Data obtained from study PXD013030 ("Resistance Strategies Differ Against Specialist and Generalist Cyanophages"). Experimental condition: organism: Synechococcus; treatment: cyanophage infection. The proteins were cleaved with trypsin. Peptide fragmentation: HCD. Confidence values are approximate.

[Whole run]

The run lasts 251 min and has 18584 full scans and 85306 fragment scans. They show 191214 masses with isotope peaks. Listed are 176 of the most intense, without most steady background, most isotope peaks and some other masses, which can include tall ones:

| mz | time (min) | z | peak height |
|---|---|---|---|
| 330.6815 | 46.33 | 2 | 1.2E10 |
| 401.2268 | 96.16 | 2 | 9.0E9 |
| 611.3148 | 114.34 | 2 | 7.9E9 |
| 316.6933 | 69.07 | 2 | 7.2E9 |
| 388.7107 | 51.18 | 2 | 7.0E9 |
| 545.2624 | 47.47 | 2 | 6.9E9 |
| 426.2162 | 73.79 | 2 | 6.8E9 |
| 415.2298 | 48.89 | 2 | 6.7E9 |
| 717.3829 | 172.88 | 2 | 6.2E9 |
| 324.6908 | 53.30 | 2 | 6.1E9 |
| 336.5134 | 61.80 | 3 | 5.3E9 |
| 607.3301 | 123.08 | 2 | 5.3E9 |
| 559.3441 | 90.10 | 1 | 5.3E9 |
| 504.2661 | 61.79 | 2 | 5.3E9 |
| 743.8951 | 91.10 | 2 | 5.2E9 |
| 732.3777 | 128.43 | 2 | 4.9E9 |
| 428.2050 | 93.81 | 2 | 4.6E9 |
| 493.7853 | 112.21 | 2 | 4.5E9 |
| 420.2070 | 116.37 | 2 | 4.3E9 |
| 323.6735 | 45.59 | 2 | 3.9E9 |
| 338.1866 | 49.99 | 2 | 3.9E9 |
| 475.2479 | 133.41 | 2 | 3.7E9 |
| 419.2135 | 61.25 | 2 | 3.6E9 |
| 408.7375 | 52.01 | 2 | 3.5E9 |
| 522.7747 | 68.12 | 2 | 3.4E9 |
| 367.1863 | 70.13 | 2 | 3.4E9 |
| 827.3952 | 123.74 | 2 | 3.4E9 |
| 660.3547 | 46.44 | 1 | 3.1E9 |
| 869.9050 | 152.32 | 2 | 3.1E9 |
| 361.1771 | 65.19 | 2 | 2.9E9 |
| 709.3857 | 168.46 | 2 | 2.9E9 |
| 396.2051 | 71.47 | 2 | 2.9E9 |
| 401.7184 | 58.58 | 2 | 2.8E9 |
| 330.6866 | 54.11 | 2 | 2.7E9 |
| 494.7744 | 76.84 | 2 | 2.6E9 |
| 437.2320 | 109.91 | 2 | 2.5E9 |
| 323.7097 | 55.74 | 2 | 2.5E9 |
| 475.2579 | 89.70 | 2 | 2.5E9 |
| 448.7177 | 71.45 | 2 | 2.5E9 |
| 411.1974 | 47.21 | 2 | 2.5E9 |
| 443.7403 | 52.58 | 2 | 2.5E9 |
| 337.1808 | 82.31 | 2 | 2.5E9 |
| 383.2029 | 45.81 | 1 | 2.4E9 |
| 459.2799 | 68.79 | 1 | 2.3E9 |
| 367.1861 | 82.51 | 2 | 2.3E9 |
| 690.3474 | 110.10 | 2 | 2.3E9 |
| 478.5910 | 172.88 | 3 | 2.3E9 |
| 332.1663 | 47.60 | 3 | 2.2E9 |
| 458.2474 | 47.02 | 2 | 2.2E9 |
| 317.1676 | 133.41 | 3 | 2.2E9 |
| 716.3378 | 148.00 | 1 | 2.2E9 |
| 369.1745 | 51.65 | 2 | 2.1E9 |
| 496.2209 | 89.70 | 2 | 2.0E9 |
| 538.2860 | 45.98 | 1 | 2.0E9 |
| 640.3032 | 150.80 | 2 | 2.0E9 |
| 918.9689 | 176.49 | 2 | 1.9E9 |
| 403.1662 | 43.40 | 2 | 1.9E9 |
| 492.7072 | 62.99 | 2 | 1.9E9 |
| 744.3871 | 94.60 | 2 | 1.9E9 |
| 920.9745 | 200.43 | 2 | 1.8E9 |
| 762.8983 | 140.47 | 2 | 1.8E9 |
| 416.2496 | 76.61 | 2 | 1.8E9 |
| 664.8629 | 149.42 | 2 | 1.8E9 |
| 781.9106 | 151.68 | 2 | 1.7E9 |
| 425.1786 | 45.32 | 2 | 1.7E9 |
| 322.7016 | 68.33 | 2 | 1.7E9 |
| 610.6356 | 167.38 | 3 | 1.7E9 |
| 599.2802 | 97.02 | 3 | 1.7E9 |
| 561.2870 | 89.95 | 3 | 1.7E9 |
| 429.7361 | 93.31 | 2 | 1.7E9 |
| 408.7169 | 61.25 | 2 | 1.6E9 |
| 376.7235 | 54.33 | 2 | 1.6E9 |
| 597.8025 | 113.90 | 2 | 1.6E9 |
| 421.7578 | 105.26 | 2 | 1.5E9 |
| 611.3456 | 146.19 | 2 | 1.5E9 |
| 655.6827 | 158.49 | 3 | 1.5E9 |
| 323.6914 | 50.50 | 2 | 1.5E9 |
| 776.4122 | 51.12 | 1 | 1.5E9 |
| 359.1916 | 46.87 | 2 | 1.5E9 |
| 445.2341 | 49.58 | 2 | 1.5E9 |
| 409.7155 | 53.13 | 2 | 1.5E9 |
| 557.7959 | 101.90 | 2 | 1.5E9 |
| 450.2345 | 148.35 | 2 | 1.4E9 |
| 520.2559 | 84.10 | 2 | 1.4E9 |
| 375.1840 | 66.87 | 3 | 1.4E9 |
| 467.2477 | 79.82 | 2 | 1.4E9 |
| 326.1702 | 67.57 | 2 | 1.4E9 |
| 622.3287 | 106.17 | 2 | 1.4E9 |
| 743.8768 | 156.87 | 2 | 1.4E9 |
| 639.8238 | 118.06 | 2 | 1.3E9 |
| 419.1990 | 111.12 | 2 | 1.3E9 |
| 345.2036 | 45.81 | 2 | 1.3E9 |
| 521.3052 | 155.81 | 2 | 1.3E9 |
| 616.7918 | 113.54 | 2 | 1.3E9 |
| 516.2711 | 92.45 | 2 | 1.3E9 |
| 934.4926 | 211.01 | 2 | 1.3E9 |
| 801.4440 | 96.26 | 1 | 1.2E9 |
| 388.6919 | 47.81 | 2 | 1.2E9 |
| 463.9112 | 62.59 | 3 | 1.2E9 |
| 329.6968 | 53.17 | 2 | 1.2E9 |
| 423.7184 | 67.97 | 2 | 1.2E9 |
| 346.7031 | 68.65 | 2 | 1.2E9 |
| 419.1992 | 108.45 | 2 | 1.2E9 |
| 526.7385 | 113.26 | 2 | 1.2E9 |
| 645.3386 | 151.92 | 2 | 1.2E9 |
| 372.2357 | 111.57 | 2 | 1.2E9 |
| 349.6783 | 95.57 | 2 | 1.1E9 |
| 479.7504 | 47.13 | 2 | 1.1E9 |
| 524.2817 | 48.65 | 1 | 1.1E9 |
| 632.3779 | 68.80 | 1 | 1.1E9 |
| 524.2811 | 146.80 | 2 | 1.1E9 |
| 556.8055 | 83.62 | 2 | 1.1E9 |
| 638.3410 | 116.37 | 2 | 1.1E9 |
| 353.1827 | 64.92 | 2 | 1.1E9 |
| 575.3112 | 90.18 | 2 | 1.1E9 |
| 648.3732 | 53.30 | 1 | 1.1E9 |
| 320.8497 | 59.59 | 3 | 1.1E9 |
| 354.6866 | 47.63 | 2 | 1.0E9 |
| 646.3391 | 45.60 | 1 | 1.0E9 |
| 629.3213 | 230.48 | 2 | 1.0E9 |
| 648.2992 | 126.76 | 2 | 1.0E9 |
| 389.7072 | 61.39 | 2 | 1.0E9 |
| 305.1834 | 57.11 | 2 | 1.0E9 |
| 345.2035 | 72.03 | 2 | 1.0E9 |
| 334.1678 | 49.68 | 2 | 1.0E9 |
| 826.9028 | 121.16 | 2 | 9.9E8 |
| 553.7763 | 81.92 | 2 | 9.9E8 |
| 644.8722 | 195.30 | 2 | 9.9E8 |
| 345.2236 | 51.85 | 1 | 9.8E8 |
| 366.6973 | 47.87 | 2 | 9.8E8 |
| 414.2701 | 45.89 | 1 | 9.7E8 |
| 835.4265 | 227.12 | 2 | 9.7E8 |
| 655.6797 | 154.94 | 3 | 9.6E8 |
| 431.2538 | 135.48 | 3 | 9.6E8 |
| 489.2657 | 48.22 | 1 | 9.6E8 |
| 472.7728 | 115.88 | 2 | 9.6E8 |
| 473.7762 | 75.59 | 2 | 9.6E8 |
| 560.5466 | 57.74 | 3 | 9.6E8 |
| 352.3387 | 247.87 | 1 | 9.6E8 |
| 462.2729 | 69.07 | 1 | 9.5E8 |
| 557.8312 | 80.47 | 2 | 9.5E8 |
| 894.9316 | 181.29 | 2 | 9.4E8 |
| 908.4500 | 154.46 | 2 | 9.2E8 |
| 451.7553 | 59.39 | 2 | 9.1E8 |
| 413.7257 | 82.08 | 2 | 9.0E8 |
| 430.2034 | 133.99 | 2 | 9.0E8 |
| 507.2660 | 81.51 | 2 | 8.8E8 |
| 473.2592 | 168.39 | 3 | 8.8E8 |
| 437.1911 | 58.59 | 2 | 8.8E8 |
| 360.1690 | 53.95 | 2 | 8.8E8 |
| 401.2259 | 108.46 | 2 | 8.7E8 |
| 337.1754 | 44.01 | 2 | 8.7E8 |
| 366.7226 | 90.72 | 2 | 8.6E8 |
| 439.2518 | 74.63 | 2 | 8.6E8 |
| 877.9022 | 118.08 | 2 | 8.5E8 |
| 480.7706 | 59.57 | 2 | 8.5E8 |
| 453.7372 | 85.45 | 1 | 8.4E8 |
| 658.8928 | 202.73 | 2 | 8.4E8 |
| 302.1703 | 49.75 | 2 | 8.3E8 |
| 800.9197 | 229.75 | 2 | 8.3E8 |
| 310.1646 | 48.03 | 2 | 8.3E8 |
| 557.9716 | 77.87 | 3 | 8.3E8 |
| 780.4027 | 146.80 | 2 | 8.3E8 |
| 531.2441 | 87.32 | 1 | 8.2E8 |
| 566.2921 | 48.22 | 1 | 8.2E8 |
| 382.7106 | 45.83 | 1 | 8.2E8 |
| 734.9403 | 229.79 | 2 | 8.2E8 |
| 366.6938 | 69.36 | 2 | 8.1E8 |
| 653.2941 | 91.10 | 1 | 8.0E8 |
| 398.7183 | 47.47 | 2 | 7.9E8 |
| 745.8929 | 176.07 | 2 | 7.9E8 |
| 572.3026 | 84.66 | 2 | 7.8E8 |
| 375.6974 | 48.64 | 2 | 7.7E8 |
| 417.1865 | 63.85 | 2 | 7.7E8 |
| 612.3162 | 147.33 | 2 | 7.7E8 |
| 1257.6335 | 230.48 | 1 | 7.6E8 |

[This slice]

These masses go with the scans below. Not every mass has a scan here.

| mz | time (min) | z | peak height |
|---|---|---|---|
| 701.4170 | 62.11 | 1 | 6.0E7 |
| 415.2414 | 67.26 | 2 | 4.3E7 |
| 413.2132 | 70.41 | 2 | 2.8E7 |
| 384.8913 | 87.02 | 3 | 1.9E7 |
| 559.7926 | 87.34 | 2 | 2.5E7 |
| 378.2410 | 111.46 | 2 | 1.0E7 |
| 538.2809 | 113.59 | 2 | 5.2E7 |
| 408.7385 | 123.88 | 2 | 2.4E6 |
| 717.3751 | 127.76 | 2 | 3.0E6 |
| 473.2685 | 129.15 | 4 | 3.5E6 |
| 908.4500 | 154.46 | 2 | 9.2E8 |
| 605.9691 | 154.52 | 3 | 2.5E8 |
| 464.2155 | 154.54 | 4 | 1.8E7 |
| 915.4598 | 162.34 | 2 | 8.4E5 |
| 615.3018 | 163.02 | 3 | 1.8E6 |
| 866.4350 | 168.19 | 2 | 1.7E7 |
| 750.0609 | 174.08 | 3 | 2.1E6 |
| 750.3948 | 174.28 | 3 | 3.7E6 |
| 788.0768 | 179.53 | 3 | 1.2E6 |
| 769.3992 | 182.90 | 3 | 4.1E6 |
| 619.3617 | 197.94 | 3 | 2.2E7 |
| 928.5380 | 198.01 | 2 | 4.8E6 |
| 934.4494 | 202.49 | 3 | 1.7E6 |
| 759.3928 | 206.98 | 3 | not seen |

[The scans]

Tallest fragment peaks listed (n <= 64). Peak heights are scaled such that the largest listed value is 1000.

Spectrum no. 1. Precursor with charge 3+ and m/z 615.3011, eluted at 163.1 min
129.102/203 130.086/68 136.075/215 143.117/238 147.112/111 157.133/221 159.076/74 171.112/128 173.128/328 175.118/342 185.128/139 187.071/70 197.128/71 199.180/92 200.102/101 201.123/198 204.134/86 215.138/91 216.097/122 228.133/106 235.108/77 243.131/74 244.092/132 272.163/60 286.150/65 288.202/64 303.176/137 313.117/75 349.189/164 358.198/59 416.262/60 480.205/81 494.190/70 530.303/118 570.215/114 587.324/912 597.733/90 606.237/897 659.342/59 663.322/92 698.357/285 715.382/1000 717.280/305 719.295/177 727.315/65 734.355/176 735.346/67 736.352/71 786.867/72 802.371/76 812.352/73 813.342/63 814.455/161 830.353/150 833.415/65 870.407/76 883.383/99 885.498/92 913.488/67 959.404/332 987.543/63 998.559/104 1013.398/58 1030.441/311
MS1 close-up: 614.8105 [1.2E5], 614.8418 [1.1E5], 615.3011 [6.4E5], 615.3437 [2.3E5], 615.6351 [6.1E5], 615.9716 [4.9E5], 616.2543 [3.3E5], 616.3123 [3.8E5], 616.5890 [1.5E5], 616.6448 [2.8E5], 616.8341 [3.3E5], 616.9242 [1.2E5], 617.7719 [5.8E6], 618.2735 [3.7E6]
Ranking: {"FPS[+27.9949]QNDLEAVQGNIQR": "60%", "[+27.9949]-FPSQNDLEAVQGNIQR": "20%"}
Fragment assignments, assuming the first: 175.118 is y1, 303.176 is y2, 416.262 is y3, 530.303 is y4, 587.324 is y5, 715.382 is y6, 358.198 is y6^2, 814.455 is y7, 885.498 is y8, 717.280 is b6, 830.353 is b7, 959.404 is b8, 1030.441 is b9, 286.150 is y2-NH3, 698.357 is y6-NH3, 734.355 is y13-NH3^2, 812.352 is b7-H2O, 813.342 is b7-NH3, 802.371 is a7, 143.117 is int. AV-CO, 171.112 is int. AV, 215.138 is int. LE-CO, 216.097 is int. S[+27.9949]Q-CO, 228.133 is int. VQ, 243.131 is int. LE, 244.092 is int. S[+27.9949]Q, 570.215 is int. PS[+27.9949]QND

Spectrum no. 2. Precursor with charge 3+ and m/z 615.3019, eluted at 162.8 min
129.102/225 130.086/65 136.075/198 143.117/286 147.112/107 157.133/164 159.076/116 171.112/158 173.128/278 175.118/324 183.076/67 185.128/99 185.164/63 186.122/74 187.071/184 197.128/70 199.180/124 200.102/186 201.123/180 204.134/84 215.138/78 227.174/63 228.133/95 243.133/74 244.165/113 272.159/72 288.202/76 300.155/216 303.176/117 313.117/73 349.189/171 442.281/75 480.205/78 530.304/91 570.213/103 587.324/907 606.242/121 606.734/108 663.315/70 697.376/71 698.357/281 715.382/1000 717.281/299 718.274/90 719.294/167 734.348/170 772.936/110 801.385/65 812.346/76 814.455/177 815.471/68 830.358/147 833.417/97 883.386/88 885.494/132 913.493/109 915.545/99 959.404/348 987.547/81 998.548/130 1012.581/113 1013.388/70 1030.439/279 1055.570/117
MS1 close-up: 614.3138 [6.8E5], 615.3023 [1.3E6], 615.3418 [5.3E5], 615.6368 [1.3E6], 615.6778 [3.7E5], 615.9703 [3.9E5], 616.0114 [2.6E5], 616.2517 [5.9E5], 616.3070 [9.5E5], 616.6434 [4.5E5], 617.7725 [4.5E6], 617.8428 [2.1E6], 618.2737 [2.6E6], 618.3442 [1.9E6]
Ranking: {"FPS[+27.9949]QNDLEAVQGNIQR": "55%", "[+27.9949]-FPSQNDLEAVQGNIQR": "30%"}
Fragment assignments, assuming the first: 175.118 is y1, 303.176 is y2, 530.304 is y4, 587.324 is y5, 715.382 is y6, 814.455 is y7, 885.494 is y8, 717.281 is b6, 830.358 is b7, 959.404 is b8, 1030.439 is b9, 698.357 is y6-NH3, 812.346 is b7-H2O, 143.117 is int. AV-CO, 171.112 is int. AV, 215.138 is int. LE-CO, 228.133 is int. VQ, 243.133 is int. LE, 300.155 is int. EAV, 570.213 is int. PS[+27.9949]QND

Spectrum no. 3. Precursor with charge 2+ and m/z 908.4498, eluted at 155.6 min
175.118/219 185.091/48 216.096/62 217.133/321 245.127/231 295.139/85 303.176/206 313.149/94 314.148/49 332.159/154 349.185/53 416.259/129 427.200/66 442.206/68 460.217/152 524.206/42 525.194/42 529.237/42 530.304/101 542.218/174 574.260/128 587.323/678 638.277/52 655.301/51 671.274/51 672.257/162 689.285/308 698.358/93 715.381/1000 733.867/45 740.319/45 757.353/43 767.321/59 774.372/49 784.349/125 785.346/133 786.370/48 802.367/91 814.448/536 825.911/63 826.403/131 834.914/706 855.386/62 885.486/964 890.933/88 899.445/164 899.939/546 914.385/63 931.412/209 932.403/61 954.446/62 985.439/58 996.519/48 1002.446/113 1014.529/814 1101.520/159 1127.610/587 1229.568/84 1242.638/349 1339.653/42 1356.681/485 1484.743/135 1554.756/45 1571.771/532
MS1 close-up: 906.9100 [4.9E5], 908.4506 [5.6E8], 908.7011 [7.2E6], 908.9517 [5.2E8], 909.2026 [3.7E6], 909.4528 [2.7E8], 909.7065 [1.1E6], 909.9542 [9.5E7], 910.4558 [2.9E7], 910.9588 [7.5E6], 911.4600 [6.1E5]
Ranking: {"FPSQNDLEAVQGNIQR": "99%"}
Fragment assignments: 175.118 is y1, 303.176 is y2, 416.259 is y3, 530.304 is y4, 587.323 is y5, 715.381 is y6, 814.448 is y7, 885.486 is y8, 1014.529 is y9, 1127.610 is y10, 1242.638 is y11, 1356.681 is y12, 1484.743 is y13, 1571.771 is y14, 834.914 is y15^2, 245.127 is b2, 332.159 is b3, 460.217 is b4, 574.260 is b5, 689.285 is b6, 802.367 is b7, 931.412 is b8, 1002.446 is b9, 1101.520 is b10, 1229.568 is b11, 698.358 is y6-NH3, 996.519 is y9-H2O, 1339.653 is y12-NH3, 733.867 is y13-H2O^2, 1554.756 is y14-NH3, 825.911 is y15-H2O^2, 826.403 is y15-NH3^2, 314.148 is b3-H2O, 442.206 is b4-H2O, 671.274 is b6-H2O, 672.257 is b6-NH3, 785.346 is b7-NH3, 914.385 is b8-NH3, 217.133 is a2, 774.372 is a7, 899.445 is prec-H2O^2, 899.939 is prec-NH3^2, 185.091 is int. PS, 216.096 is int. SQ, 295.139 is int. PSQ-H2O, 313.149 is int. PSQ, 542.218 is int. PSQND, 655.301 is int. PSQNDL

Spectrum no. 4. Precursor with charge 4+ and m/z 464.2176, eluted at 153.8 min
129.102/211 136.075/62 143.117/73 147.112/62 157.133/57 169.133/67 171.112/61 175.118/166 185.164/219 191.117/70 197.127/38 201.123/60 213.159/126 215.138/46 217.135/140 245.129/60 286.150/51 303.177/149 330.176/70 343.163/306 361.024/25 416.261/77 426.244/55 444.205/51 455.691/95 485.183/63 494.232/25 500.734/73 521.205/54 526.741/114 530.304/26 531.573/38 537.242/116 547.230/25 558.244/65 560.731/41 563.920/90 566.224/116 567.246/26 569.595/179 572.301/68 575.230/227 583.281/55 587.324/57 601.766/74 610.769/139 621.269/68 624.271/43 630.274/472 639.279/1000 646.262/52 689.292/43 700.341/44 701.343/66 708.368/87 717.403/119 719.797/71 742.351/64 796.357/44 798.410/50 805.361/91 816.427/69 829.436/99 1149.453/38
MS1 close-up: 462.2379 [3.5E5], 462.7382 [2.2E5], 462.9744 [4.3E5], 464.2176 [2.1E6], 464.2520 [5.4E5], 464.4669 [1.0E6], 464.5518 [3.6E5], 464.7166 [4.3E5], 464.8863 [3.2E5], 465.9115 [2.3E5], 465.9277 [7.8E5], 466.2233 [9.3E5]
Against scan 3, this peptide measures about 37.96 Da heavier. Recurring here: that scan's b2, b6, y1, y2, y3, y4 and y5.
Ranking: {"FPSQNDLEAVQGNIQR with a potassium ion in place of a proton (+37.956 Da) (unlocalised)": "90%"}
Fragment assignments: 175.118 is y1, 303.177 is y2, 416.261 is y3, 530.304 is y4, 587.324 is y5, 526.741 is y9^2, 583.281 is y10^2, 805.361 is y14^2, 245.129 is b2, 689.292 is b6, 286.150 is y2-NH3, 796.357 is y14-H2O^2, 217.135 is a2

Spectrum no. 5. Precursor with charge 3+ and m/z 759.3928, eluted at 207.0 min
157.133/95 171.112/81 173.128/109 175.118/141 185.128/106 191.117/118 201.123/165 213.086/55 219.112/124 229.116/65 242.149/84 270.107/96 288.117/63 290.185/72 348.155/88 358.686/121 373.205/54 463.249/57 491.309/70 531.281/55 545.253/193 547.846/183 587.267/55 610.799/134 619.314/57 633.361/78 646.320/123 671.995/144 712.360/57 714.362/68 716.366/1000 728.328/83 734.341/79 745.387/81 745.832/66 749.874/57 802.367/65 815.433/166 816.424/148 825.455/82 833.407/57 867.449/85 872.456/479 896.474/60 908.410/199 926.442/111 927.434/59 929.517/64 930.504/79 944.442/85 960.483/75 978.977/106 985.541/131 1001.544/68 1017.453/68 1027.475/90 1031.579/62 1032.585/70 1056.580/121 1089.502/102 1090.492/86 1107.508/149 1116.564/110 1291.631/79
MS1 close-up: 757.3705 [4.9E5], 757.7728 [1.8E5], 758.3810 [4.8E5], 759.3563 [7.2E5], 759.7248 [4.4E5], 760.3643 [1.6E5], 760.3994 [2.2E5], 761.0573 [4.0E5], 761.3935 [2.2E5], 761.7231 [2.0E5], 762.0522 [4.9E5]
Ranking: {"C[+57.0215]LNGLK[+27.9949]ETYIALGVPTQSAGR": "45%", "[+27.9949]-C[+57.0215]LNGLKETYIALGVPTQSAGR": "20%", "C[+57.0215]LNGLKET[+27.9949]YIALGVPTQSAGR": "15%"}
Fragment assignments, assuming the first: 175.118 is y1, 619.314 is y6, 716.366 is y7, 358.686 is y7^2, 815.433 is y8, 872.456 is y9, 985.541 is y10, 1056.580 is y11, 714.362 is b6, 944.442 is b8, 1107.508 is b9, 610.799 is b10^2, 1291.631 is b11, 646.320 is b11^2, 926.442 is b8-H2O, 1089.502 is b9-H2O, 1090.492 is b9-NH3, 545.253 is b9-H2O^2, 157.133 is int. IA-CO, 171.112 is int. GL, 185.128 is int. IA, 242.149 is int. ALG

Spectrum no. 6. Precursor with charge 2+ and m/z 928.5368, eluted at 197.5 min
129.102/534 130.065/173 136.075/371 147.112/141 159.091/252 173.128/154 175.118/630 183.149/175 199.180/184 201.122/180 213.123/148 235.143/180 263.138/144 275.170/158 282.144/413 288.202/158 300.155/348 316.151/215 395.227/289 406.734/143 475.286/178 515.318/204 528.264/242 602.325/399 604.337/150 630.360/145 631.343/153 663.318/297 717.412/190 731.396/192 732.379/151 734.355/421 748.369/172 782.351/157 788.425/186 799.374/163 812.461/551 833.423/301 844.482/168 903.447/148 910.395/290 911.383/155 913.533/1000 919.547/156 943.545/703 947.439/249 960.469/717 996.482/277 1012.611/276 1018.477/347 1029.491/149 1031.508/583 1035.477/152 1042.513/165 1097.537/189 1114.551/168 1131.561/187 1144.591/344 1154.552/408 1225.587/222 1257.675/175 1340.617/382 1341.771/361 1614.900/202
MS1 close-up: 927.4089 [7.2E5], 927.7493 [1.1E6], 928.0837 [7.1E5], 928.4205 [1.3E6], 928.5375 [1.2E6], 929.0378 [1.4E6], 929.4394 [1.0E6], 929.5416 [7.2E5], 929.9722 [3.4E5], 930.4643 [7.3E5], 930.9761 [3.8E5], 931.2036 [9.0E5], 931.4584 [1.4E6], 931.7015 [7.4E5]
Ranking: {"KISSVTDLVPVLETVQK": "99%"}
Fragment assignments: 147.112 is y1, 275.170 is y2, 475.286 is y4, 604.337 is y5, 717.412 is y6, 913.533 is y8, 1012.611 is y9, 1341.771 is y12, 1614.900 is y15, 515.318 is b5, 731.396 is b7, 844.482 is b8, 943.545 is b9, 129.102 is y1-H2O, 919.547 is prec-H2O^2, 316.151 is int. VTD

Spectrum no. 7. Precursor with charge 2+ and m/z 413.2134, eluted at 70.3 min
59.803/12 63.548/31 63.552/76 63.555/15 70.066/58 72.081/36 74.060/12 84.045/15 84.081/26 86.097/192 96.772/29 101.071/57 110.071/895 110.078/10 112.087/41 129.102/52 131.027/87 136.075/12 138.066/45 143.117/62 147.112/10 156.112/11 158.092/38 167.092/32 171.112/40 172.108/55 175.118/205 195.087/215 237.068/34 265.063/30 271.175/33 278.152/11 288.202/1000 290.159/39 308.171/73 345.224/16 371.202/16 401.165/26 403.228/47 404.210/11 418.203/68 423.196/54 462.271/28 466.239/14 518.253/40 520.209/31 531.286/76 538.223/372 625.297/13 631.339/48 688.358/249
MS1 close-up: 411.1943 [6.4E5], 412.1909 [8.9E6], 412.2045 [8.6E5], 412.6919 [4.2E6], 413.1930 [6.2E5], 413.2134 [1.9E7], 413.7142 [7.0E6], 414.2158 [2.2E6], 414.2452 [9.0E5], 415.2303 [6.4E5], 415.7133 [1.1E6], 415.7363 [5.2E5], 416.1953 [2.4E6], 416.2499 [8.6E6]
Ranking: {"HGIDDIR": "99%"}
Fragment assignments: 175.118 is y1, 288.202 is y2, 403.228 is y3, 518.253 is y4, 631.339 is y5, 688.358 is y6, 195.087 is b2, 308.171 is b3, 423.196 is b4, 538.223 is b5, 158.092 is y1-NH3, 271.175 is y2-NH3, 290.159 is b3-H2O, 520.209 is b5-H2O, 167.092 is a2, 404.210 is prec-H2O^2, 143.117 is int. GI-CO, 171.112 is int. GI, 401.165 is int. GIDD, 86.097 is immonium L/I, 110.071 is immonium H, 112.087 is immonium R-NH3

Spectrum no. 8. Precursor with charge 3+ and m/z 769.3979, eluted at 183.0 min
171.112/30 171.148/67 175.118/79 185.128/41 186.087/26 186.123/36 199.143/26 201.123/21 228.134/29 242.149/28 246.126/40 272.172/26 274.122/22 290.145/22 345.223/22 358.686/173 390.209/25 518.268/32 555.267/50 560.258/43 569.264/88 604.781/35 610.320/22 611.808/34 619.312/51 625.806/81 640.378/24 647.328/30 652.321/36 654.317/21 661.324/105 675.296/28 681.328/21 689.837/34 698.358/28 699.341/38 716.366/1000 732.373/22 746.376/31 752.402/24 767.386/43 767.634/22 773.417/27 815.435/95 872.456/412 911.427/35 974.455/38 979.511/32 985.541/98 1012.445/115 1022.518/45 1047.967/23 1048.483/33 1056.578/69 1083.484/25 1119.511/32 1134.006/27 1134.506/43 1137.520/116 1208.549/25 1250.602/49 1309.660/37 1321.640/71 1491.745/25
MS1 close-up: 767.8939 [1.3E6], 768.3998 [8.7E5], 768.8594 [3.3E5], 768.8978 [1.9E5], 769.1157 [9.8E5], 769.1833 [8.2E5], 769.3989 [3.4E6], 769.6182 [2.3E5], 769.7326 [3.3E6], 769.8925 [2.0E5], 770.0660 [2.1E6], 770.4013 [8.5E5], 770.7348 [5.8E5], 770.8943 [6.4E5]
Ranking: {"C[+57.0215]LNGLK[+58.0055]ETYIALGVPTQSAGR": "65%"}
Fragment assignments: 175.118 is y1, 390.209 is y4, 518.268 is y5, 619.312 is y6, 716.366 is y7, 358.686 is y7^2, 815.435 is y8, 872.456 is y9, 985.541 is y10, 1056.578 is y11, 274.122 is b2, 974.455 is b8, 1137.520 is b9, 569.264 is b9^2, 1250.602 is b10, 625.806 is b10^2, 1321.640 is b11, 661.324 is b11^2, 1491.745 is b13, 746.376 is b13^2, 698.358 is y7-H2O, 699.341 is y7-NH3, 1119.511 is b9-H2O, 560.258 is b9-H2O^2, 652.321 is b11-H2O^2, 246.126 is a2, 171.112 is int. GL, 185.128 is int. IA, 228.134 is int. LN, 242.149 is int. ALG

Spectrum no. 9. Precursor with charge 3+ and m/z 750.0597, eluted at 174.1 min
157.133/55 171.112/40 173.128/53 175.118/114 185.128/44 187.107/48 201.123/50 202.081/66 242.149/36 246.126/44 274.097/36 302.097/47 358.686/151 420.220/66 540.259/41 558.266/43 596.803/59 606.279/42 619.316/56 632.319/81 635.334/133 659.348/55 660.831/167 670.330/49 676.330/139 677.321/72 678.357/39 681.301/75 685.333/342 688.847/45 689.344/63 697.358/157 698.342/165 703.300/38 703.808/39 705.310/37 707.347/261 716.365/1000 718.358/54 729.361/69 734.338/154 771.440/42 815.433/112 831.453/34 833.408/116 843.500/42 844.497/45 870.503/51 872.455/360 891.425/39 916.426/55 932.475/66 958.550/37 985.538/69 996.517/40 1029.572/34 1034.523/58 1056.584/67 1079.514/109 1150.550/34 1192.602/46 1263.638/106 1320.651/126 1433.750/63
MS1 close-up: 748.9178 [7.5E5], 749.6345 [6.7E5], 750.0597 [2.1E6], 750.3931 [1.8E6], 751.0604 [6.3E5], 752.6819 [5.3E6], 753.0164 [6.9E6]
Ranking: {"C[+57.0215]LNGLKETYIALGVPTQSAGR": "90%"}
Fragment assignments: 175.118 is y1, 619.316 is y6, 716.365 is y7, 358.686 is y7^2, 815.433 is y8, 872.455 is y9, 985.538 is y10, 1056.584 is y11, 558.266 is b5, 1079.514 is b9, 540.259 is b9^2, 1192.602 is b10, 596.803 is b10^2, 1263.638 is b11, 632.319 is b11^2, 1433.750 is b13, 246.126 is a2, 157.133 is int. IA-CO, 171.112 is int. GL, 185.128 is int. IA, 242.149 is int. ALG

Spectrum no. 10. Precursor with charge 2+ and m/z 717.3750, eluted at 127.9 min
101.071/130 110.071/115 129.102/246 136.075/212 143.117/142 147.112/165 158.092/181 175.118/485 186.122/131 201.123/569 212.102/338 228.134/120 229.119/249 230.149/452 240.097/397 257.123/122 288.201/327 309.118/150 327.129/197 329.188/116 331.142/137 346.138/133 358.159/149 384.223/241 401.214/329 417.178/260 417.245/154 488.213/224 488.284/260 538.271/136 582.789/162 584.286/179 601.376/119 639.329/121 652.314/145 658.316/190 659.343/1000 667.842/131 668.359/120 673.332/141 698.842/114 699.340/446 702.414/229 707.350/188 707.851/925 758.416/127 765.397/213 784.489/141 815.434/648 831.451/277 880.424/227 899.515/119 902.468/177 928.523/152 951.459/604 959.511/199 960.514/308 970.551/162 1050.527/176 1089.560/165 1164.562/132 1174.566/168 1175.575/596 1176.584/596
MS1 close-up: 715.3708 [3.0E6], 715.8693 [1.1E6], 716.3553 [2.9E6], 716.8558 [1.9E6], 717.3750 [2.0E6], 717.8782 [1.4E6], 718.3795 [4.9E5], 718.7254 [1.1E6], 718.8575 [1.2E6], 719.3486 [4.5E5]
Ranking: {"VGLNVADLNHPER": "99%"}
Fragment assignments: 175.118 is y1, 401.214 is y3, 538.271 is y4, 652.314 is y5, 765.397 is y6, 880.424 is y7, 951.459 is y8, 1050.527 is y9, 1164.562 is y10, 582.789 is y10^2, 639.329 is y11^2, 667.842 is y12^2, 384.223 is b4, 158.092 is y1-NH3, 129.102 is a2, 110.071 is immonium H

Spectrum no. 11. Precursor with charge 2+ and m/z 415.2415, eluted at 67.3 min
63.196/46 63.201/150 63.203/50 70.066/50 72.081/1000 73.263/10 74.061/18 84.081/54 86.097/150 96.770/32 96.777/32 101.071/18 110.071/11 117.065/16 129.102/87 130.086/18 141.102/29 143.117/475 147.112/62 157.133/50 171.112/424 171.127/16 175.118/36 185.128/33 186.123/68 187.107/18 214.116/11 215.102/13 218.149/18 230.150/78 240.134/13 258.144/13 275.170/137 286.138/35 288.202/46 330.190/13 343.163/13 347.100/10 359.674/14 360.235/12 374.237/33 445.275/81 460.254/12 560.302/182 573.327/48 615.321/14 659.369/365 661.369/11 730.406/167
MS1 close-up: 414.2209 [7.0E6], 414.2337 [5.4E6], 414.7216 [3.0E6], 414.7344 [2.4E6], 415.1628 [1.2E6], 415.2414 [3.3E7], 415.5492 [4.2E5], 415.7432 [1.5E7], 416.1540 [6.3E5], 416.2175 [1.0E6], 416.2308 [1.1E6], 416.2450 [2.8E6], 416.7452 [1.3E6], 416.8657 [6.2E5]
Ranking: {"VAVDAVGAK": "99%"}
Fragment assignments: 147.112 is y1, 218.149 is y2, 275.170 is y3, 374.237 is y4, 445.275 is y5, 560.302 is y6, 659.369 is y7, 330.190 is y7^2, 730.406 is y8, 171.112 is b2, 129.102 is y1-H2O, 130.086 is y1-NH3, 258.144 is y3-NH3, 143.117 is a2, 187.107 is int. VD-CO, 215.102 is int. VD, 286.138 is int. AVD, 343.163 is int. DAVG, 72.081 is immonium V, 84.081 is immonium K-NH3

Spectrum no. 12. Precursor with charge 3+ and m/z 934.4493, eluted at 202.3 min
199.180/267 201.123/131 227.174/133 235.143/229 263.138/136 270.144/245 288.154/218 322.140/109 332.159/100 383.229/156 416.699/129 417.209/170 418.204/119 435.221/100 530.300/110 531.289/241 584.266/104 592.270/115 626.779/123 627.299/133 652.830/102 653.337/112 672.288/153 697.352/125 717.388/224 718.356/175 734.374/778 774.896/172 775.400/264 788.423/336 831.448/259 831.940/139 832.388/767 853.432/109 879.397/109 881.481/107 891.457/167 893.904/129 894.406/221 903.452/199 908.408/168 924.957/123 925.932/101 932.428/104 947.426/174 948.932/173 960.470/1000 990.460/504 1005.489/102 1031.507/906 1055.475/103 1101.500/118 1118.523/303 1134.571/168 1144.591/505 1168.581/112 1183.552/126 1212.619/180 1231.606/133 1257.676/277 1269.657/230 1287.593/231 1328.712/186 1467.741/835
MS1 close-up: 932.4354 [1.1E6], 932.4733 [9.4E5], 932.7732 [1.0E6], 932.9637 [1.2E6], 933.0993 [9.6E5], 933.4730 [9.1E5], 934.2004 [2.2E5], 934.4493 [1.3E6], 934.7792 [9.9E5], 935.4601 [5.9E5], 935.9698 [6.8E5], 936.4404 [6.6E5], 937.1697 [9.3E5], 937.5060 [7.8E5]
Ranking: {"LLPADSEHSAIFQC[+57.0215]LQGTPWSDTAR selected as M+1": "90%"}
Fragment assignments: 832.388 is y7, 416.699 is y7^2, 990.460 is y9, 1118.523 is y10, 1231.606 is y11, 925.932 is y16^2, 1287.593 is y23^2, 227.174 is b2, 1134.571 is b11, 1101.500 is y10-NH3, 960.470 is y17-H2O^2, 932.428 is b9-H2O, 199.180 is a2

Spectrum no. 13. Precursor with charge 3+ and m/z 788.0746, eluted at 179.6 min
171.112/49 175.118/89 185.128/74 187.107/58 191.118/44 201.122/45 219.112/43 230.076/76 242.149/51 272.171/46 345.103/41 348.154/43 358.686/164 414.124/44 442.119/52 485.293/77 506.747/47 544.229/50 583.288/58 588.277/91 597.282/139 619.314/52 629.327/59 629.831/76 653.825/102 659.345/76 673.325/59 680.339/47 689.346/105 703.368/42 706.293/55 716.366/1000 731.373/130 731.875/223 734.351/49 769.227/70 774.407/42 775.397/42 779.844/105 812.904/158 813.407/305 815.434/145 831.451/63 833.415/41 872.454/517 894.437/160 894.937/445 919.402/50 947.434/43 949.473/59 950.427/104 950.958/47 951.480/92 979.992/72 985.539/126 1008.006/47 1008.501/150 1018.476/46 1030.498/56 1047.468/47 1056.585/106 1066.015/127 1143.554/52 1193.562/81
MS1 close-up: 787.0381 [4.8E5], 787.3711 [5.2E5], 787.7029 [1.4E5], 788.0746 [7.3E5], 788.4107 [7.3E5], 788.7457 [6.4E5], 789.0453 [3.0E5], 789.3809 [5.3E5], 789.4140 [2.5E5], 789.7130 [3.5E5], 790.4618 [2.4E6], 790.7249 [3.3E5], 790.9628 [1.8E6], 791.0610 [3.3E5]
Ranking: {"C[+57.0215]LNGLK[+114.0317]ETYIALGVPTQSAGR": "30%"}
Fragment assignments: 175.118 is y1, 619.314 is y6, 716.366 is y7, 358.686 is y7^2, 815.434 is y8, 872.454 is y9, 985.539 is y10, 1056.585 is y11, 1030.498 is b8, 1193.562 is b9, 597.282 is b9^2, 653.825 is b10^2, 689.346 is b11^2, 774.407 is b13^2, 506.747 is b8-H2O^2, 588.277 is b9-H2O^2, 680.339 is b11-H2O^2, 171.112 is int. GL, 185.128 is int. IA, 242.149 is int. ALG

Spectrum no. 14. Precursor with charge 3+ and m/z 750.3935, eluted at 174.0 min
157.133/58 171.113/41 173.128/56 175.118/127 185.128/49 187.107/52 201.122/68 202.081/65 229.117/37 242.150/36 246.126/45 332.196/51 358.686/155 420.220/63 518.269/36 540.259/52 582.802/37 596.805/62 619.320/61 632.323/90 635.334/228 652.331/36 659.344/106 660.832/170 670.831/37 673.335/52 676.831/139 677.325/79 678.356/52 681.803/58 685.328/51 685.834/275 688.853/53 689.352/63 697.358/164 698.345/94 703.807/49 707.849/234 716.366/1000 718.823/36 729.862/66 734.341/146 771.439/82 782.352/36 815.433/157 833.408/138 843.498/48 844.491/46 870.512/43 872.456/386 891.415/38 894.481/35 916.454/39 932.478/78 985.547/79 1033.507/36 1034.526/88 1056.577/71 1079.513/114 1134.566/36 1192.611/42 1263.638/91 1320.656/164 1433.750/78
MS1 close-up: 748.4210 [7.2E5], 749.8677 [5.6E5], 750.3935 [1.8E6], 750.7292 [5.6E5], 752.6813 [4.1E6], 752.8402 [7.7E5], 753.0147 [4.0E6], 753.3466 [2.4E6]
Ranking: {"C[+57.0215]LNGLKETYIALGVPTQSAGR selected as M+1": "99%"}
Fragment assignments: 175.118 is y1, 518.269 is y5, 619.320 is y6, 716.366 is y7, 358.686 is y7^2, 815.433 is y8, 872.456 is y9, 985.547 is y10, 1056.577 is y11, 916.454 is b8, 1079.513 is b9, 540.259 is b9^2, 1192.611 is b10, 596.805 is b10^2, 1263.638 is b11, 632.323 is b11^2, 688.853 is b12^2, 1433.750 is b13, 698.345 is y7-H2O, 246.126 is a2, 157.133 is int. IA-CO, 171.113 is int. GL, 185.128 is int. IA, 242.150 is int. ALG, 689.352 is b12^2+i

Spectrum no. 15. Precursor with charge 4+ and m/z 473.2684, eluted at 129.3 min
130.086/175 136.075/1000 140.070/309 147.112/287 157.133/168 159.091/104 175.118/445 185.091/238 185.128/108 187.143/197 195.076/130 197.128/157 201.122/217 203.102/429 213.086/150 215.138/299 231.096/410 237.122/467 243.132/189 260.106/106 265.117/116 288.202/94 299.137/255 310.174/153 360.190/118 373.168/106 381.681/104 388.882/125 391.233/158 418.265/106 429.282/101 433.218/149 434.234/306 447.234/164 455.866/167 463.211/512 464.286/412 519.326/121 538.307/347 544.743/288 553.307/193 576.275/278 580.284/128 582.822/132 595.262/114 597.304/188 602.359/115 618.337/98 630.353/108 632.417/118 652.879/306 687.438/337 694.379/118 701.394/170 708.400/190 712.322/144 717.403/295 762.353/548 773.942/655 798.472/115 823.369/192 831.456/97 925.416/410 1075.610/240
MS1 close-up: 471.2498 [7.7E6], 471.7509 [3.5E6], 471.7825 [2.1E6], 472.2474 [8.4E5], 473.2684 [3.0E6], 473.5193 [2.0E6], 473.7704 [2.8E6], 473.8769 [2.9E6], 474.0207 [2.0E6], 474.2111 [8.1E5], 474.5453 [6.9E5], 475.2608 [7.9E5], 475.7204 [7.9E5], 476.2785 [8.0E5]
Ranking: {"LTELETKPK[+57.0215]VFETGIK": "70%"}
Fragment assignments: 147.112 is y1, 418.265 is y4, 694.379 is y6, 1075.610 is y9, 538.307 is y9^2, 602.359 is y10^2, 652.879 is y11^2, 717.403 is y12^2, 773.942 is y13^2, 215.138 is b2, 130.086 is y1-NH3, 201.122 is y4-NH3^2, 708.400 is y12-H2O^2, 197.128 is b2-H2O, 187.143 is a2

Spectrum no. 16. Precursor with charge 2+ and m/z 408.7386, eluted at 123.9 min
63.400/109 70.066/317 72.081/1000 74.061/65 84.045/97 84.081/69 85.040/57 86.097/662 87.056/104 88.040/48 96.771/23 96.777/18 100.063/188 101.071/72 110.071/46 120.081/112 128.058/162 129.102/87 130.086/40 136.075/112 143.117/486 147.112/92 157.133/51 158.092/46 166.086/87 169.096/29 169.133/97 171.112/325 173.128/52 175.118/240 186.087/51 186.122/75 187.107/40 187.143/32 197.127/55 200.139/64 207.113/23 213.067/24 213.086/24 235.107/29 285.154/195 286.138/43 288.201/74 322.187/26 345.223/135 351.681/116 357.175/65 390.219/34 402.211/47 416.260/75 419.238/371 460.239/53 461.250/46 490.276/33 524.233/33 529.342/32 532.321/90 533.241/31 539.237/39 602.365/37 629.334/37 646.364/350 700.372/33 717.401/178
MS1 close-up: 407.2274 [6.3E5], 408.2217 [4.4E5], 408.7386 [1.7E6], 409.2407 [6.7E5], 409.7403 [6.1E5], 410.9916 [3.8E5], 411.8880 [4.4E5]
Ranking: {"VANLPFR": "99%"}
Fragment assignments: 175.118 is y1, 322.187 is y2, 419.238 is y3, 532.321 is y4, 646.364 is y5, 717.401 is y6, 171.112 is b2, 285.154 is b3, 158.092 is y1-NH3, 402.211 is y3-NH3, 629.334 is y5-NH3, 700.372 is y6-NH3, 143.117 is a2, 186.087 is int. AN, 70.066 is immonium P, 72.081 is immonium V, 86.097 is immonium L/I, 87.056 is immonium N, 120.081 is immonium F

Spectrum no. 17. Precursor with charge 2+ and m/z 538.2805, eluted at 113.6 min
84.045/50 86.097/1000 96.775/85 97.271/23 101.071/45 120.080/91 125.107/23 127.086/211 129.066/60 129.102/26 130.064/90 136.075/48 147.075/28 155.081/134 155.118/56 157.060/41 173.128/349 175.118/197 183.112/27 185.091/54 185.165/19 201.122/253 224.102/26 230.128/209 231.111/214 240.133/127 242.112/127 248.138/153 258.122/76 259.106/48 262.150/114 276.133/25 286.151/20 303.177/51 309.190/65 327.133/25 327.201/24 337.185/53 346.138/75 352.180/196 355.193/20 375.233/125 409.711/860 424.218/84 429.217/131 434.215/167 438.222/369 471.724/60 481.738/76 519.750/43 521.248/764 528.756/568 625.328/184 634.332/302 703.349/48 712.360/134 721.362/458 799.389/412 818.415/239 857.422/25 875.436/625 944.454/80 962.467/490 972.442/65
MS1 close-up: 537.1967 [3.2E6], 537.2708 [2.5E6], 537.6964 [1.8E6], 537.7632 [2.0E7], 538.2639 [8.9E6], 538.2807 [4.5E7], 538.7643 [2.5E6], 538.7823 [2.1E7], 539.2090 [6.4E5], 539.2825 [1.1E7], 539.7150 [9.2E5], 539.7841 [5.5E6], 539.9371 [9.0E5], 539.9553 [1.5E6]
Ranking: {"LSGPSLSMQR": "99%"}
Fragment assignments: 175.118 is y1, 303.177 is y2, 434.215 is y3, 521.248 is y4, 634.332 is y5, 721.362 is y6, 818.415 is y7, 409.711 is y7^2, 875.436 is y8, 438.222 is y8^2, 962.467 is y9, 481.738 is y9^2, 201.122 is b2, 355.193 is b4, 286.151 is y2-NH3, 703.349 is y6-H2O, 352.180 is y6-H2O^2, 857.422 is y8-H2O, 429.217 is y8-H2O^2, 944.454 is y9-H2O, 183.112 is b2-H2O, 240.133 is b3-H2O, 337.185 is b4-H2O, 424.218 is b5-H2O, 173.128 is a2, 327.201 is a4, 127.086 is int. GP-CO, 155.081 is int. GP, 185.091 is int. PS, 224.102 is int. SGP-H2O, 242.112 is int. SGP, 84.045 is immonium Q-NH3, 86.097 is immonium L/I, 101.071 is immonium Q

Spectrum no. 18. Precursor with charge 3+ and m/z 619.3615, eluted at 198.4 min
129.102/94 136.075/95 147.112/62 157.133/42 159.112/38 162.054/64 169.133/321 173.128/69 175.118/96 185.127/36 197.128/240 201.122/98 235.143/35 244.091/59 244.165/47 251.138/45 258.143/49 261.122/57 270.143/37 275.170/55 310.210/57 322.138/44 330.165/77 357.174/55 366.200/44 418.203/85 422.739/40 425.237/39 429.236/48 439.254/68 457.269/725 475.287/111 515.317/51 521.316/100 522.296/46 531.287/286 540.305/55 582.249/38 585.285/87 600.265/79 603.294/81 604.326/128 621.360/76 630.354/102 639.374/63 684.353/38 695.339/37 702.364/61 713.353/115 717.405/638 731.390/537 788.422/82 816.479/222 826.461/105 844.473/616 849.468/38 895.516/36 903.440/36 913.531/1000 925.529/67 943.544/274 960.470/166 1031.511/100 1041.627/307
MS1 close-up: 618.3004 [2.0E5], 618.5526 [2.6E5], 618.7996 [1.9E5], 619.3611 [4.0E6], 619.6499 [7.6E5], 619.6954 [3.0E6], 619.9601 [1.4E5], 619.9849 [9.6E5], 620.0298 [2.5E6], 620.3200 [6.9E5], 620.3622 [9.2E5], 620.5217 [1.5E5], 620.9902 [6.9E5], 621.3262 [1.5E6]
Same neutral mass as scan 6, in a different charge state. Recurring here: scan 6's b8, b9, y1, y2, y4, y5, y6 and y8.
Ranking: {"KISSVTDLVPVLETVQK": "99%"}
Fragment assignments: 147.112 is y1, 275.170 is y2, 475.287 is y4, 604.326 is y5, 717.405 is y6, 816.479 is y7, 913.531 is y8, 457.269 is y8^2, 515.317 is b5, 731.390 is b7, 366.200 is b7^2, 844.473 is b8, 422.739 is b8^2, 943.544 is b9, 129.102 is y1-H2O, 258.143 is y2-NH3, 895.516 is y8-H2O, 826.461 is b8-H2O, 925.529 is b9-H2O, 169.133 is int. VP-CO, 173.128 is int. IS-CO, 197.128 is int. VP, 201.122 is int. IS, 310.210 is int. LVP, 330.165 is int. TDL, 425.237 is int. DLVP, 439.254 is int. PVLE

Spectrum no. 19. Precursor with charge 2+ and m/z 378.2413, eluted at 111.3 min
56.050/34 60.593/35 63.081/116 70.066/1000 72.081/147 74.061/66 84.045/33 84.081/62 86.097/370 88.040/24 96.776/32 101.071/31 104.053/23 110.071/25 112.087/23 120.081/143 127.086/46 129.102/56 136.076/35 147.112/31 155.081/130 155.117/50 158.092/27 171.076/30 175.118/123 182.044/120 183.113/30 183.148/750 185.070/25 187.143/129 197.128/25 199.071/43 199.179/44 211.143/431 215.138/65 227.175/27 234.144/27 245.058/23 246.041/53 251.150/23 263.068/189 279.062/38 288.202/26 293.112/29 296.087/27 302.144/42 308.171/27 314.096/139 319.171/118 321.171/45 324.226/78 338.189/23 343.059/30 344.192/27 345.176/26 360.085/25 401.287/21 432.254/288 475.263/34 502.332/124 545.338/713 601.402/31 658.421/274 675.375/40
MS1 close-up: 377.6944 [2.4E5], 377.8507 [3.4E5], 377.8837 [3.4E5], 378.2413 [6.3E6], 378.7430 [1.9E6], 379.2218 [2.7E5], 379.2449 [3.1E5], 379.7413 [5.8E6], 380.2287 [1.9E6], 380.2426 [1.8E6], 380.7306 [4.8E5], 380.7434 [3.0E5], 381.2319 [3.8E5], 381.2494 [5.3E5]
Ranking: {"PLLLSGR": "80%"}
Fragment assignments: 175.118 is y1, 319.171 is y3, 432.254 is y4, 545.338 is y5, 658.421 is y6, 211.143 is b2, 324.226 is b3, 158.092 is y1-NH3, 302.144 is y3-NH3, 183.148 is a2, 199.179 is int. LL-CO, 227.175 is int. LL, 70.066 is immonium P, 86.097 is immonium L/I, 112.087 is immonium R-NH3

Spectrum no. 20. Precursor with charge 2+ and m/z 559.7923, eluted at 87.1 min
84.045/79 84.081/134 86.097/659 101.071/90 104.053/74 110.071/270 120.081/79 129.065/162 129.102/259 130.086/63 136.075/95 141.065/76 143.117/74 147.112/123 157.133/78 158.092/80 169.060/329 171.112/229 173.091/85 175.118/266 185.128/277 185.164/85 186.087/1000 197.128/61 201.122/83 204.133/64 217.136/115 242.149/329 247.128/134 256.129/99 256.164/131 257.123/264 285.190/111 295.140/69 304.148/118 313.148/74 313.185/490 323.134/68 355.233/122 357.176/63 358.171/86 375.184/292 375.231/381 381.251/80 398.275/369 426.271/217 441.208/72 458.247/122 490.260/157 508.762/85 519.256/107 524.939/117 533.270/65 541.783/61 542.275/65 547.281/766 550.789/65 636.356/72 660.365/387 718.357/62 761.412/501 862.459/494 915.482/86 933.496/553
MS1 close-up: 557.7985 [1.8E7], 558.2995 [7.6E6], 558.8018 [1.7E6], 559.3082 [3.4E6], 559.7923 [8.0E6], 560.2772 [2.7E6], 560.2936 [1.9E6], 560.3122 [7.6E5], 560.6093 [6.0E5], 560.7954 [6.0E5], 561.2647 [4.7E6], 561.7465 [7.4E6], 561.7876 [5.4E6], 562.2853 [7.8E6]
Ranking: {"GQATTLGN[+0.9840]SLR": "99%"}
Fragment assignments: 175.118 is y1, 375.231 is y3, 490.260 is y4, 547.281 is y5, 660.365 is y6, 761.412 is y7, 862.459 is y8, 933.496 is y9, 186.087 is b2, 257.123 is b3, 358.171 is b4, 915.482 is y9-H2O, 458.247 is y9-H2O^2, 169.060 is b2-NH3, 441.208 is b5-H2O, 158.092 is a2, 550.789 is prec-H2O^2, 143.117 is int. LG-CO, 171.112 is int. LG, 173.091 is int. AT, 201.122 is int. SL, 84.045 is immonium Q-NH3, 86.097 is immonium L/I, 101.071 is immonium Q

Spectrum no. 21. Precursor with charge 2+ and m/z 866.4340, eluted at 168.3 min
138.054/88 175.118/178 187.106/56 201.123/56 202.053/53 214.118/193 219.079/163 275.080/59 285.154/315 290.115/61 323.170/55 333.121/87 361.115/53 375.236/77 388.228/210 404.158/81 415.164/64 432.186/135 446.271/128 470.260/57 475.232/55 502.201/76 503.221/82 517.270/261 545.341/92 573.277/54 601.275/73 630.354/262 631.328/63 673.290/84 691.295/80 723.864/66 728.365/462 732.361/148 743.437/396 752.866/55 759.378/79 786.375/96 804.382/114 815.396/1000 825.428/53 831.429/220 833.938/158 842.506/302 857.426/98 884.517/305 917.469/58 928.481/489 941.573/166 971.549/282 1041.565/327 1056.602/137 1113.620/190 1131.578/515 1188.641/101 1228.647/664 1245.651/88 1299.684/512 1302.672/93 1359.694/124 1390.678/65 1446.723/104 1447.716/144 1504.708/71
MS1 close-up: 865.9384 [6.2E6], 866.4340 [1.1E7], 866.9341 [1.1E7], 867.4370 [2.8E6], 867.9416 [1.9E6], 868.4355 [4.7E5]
Ranking: {"AGVGGC[+57.0215]VC[+57.0215]SPLEVASLR": "90%"}
Fragment assignments: 175.118 is y1, 375.236 is y3, 446.271 is y4, 545.341 is y5, 884.517 is y8, 971.549 is y9, 1131.578 is y10, 1390.678 is y12, 1447.716 is y13, 1504.708 is y14, 752.866 is y14^2, 285.154 is b4, 502.201 is b6, 601.275 is b7, 573.277 is a7, 857.426 is prec-H2O^2, 214.118 is int. GVG, 275.080 is int. GGC[+57.0215]

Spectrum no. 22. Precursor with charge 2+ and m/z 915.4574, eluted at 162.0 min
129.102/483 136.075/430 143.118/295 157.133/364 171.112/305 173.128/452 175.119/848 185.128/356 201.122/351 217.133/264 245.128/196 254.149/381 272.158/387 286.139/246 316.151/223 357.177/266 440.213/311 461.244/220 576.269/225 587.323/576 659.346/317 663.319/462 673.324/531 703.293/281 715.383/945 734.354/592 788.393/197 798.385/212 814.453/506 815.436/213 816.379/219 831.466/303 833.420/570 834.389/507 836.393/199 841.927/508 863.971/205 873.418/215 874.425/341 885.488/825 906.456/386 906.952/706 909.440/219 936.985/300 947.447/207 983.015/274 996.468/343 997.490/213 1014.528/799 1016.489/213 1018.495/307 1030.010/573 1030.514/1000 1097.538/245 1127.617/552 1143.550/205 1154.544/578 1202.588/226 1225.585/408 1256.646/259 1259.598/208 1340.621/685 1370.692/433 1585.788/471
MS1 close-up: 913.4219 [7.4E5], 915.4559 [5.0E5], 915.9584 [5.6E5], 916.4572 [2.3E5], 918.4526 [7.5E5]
Ranking: none found

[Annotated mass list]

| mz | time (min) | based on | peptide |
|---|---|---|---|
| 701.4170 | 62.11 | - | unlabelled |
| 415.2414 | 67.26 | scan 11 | VAVDAVGAK |
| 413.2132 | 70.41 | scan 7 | HGIDDIR |
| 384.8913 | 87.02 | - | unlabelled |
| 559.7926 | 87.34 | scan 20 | GQATTLGN[+0.9840]SLR |
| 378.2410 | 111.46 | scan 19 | PLLLSGR (uncertain) |
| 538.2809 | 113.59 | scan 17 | LSGPSLSMQR |
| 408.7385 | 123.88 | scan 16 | VANLPFR |
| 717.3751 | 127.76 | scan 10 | VGLNVADLNHPER |
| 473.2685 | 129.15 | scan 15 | LTELETKPK[+57.0215]VFETGIK (uncertain) |
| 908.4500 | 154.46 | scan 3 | FPSQNDLEAVQGNIQR |
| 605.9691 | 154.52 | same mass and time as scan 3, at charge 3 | FPSQNDLEAVQGNIQR |
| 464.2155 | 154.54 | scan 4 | FPSQNDLEAVQGNIQR plus a potassium ion in place of a proton (+37.956 Da), site not determined |
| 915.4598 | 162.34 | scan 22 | unlabelled |
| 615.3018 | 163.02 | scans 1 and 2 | FPS[+27.9949]QNDLEAVQGNIQR (site uncertain) |
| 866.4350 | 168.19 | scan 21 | AGVGGC[+57.0215]VC[+57.0215]SPLEVASLR |
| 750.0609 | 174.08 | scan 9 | C[+57.0215]LNGLKETYIALGVPTQSAGR |
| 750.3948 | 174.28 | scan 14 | C[+57.0215]LNGLKETYIALGVPTQSAGR selected as M+1 |
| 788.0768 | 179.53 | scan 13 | C[+57.0215]LNGLK[+114.0317]ETYIALGVPTQSAGR (only a guess) |
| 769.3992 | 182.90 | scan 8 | C[+57.0215]LNGLK[+58.0055]ETYIALGVPTQSAGR (uncertain) |
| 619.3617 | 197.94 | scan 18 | KISSVTDLVPVLETVQK |
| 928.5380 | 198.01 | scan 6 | KISSVTDLVPVLETVQK |
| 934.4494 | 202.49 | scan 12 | LLPADSEHSAIFQC[+57.0215]LQGTPWSDTAR selected as M+1 |
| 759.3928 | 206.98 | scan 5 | C[+57.0215]LNGLK[+27.9949]ETYIALGVPTQSAGR (only a guess) |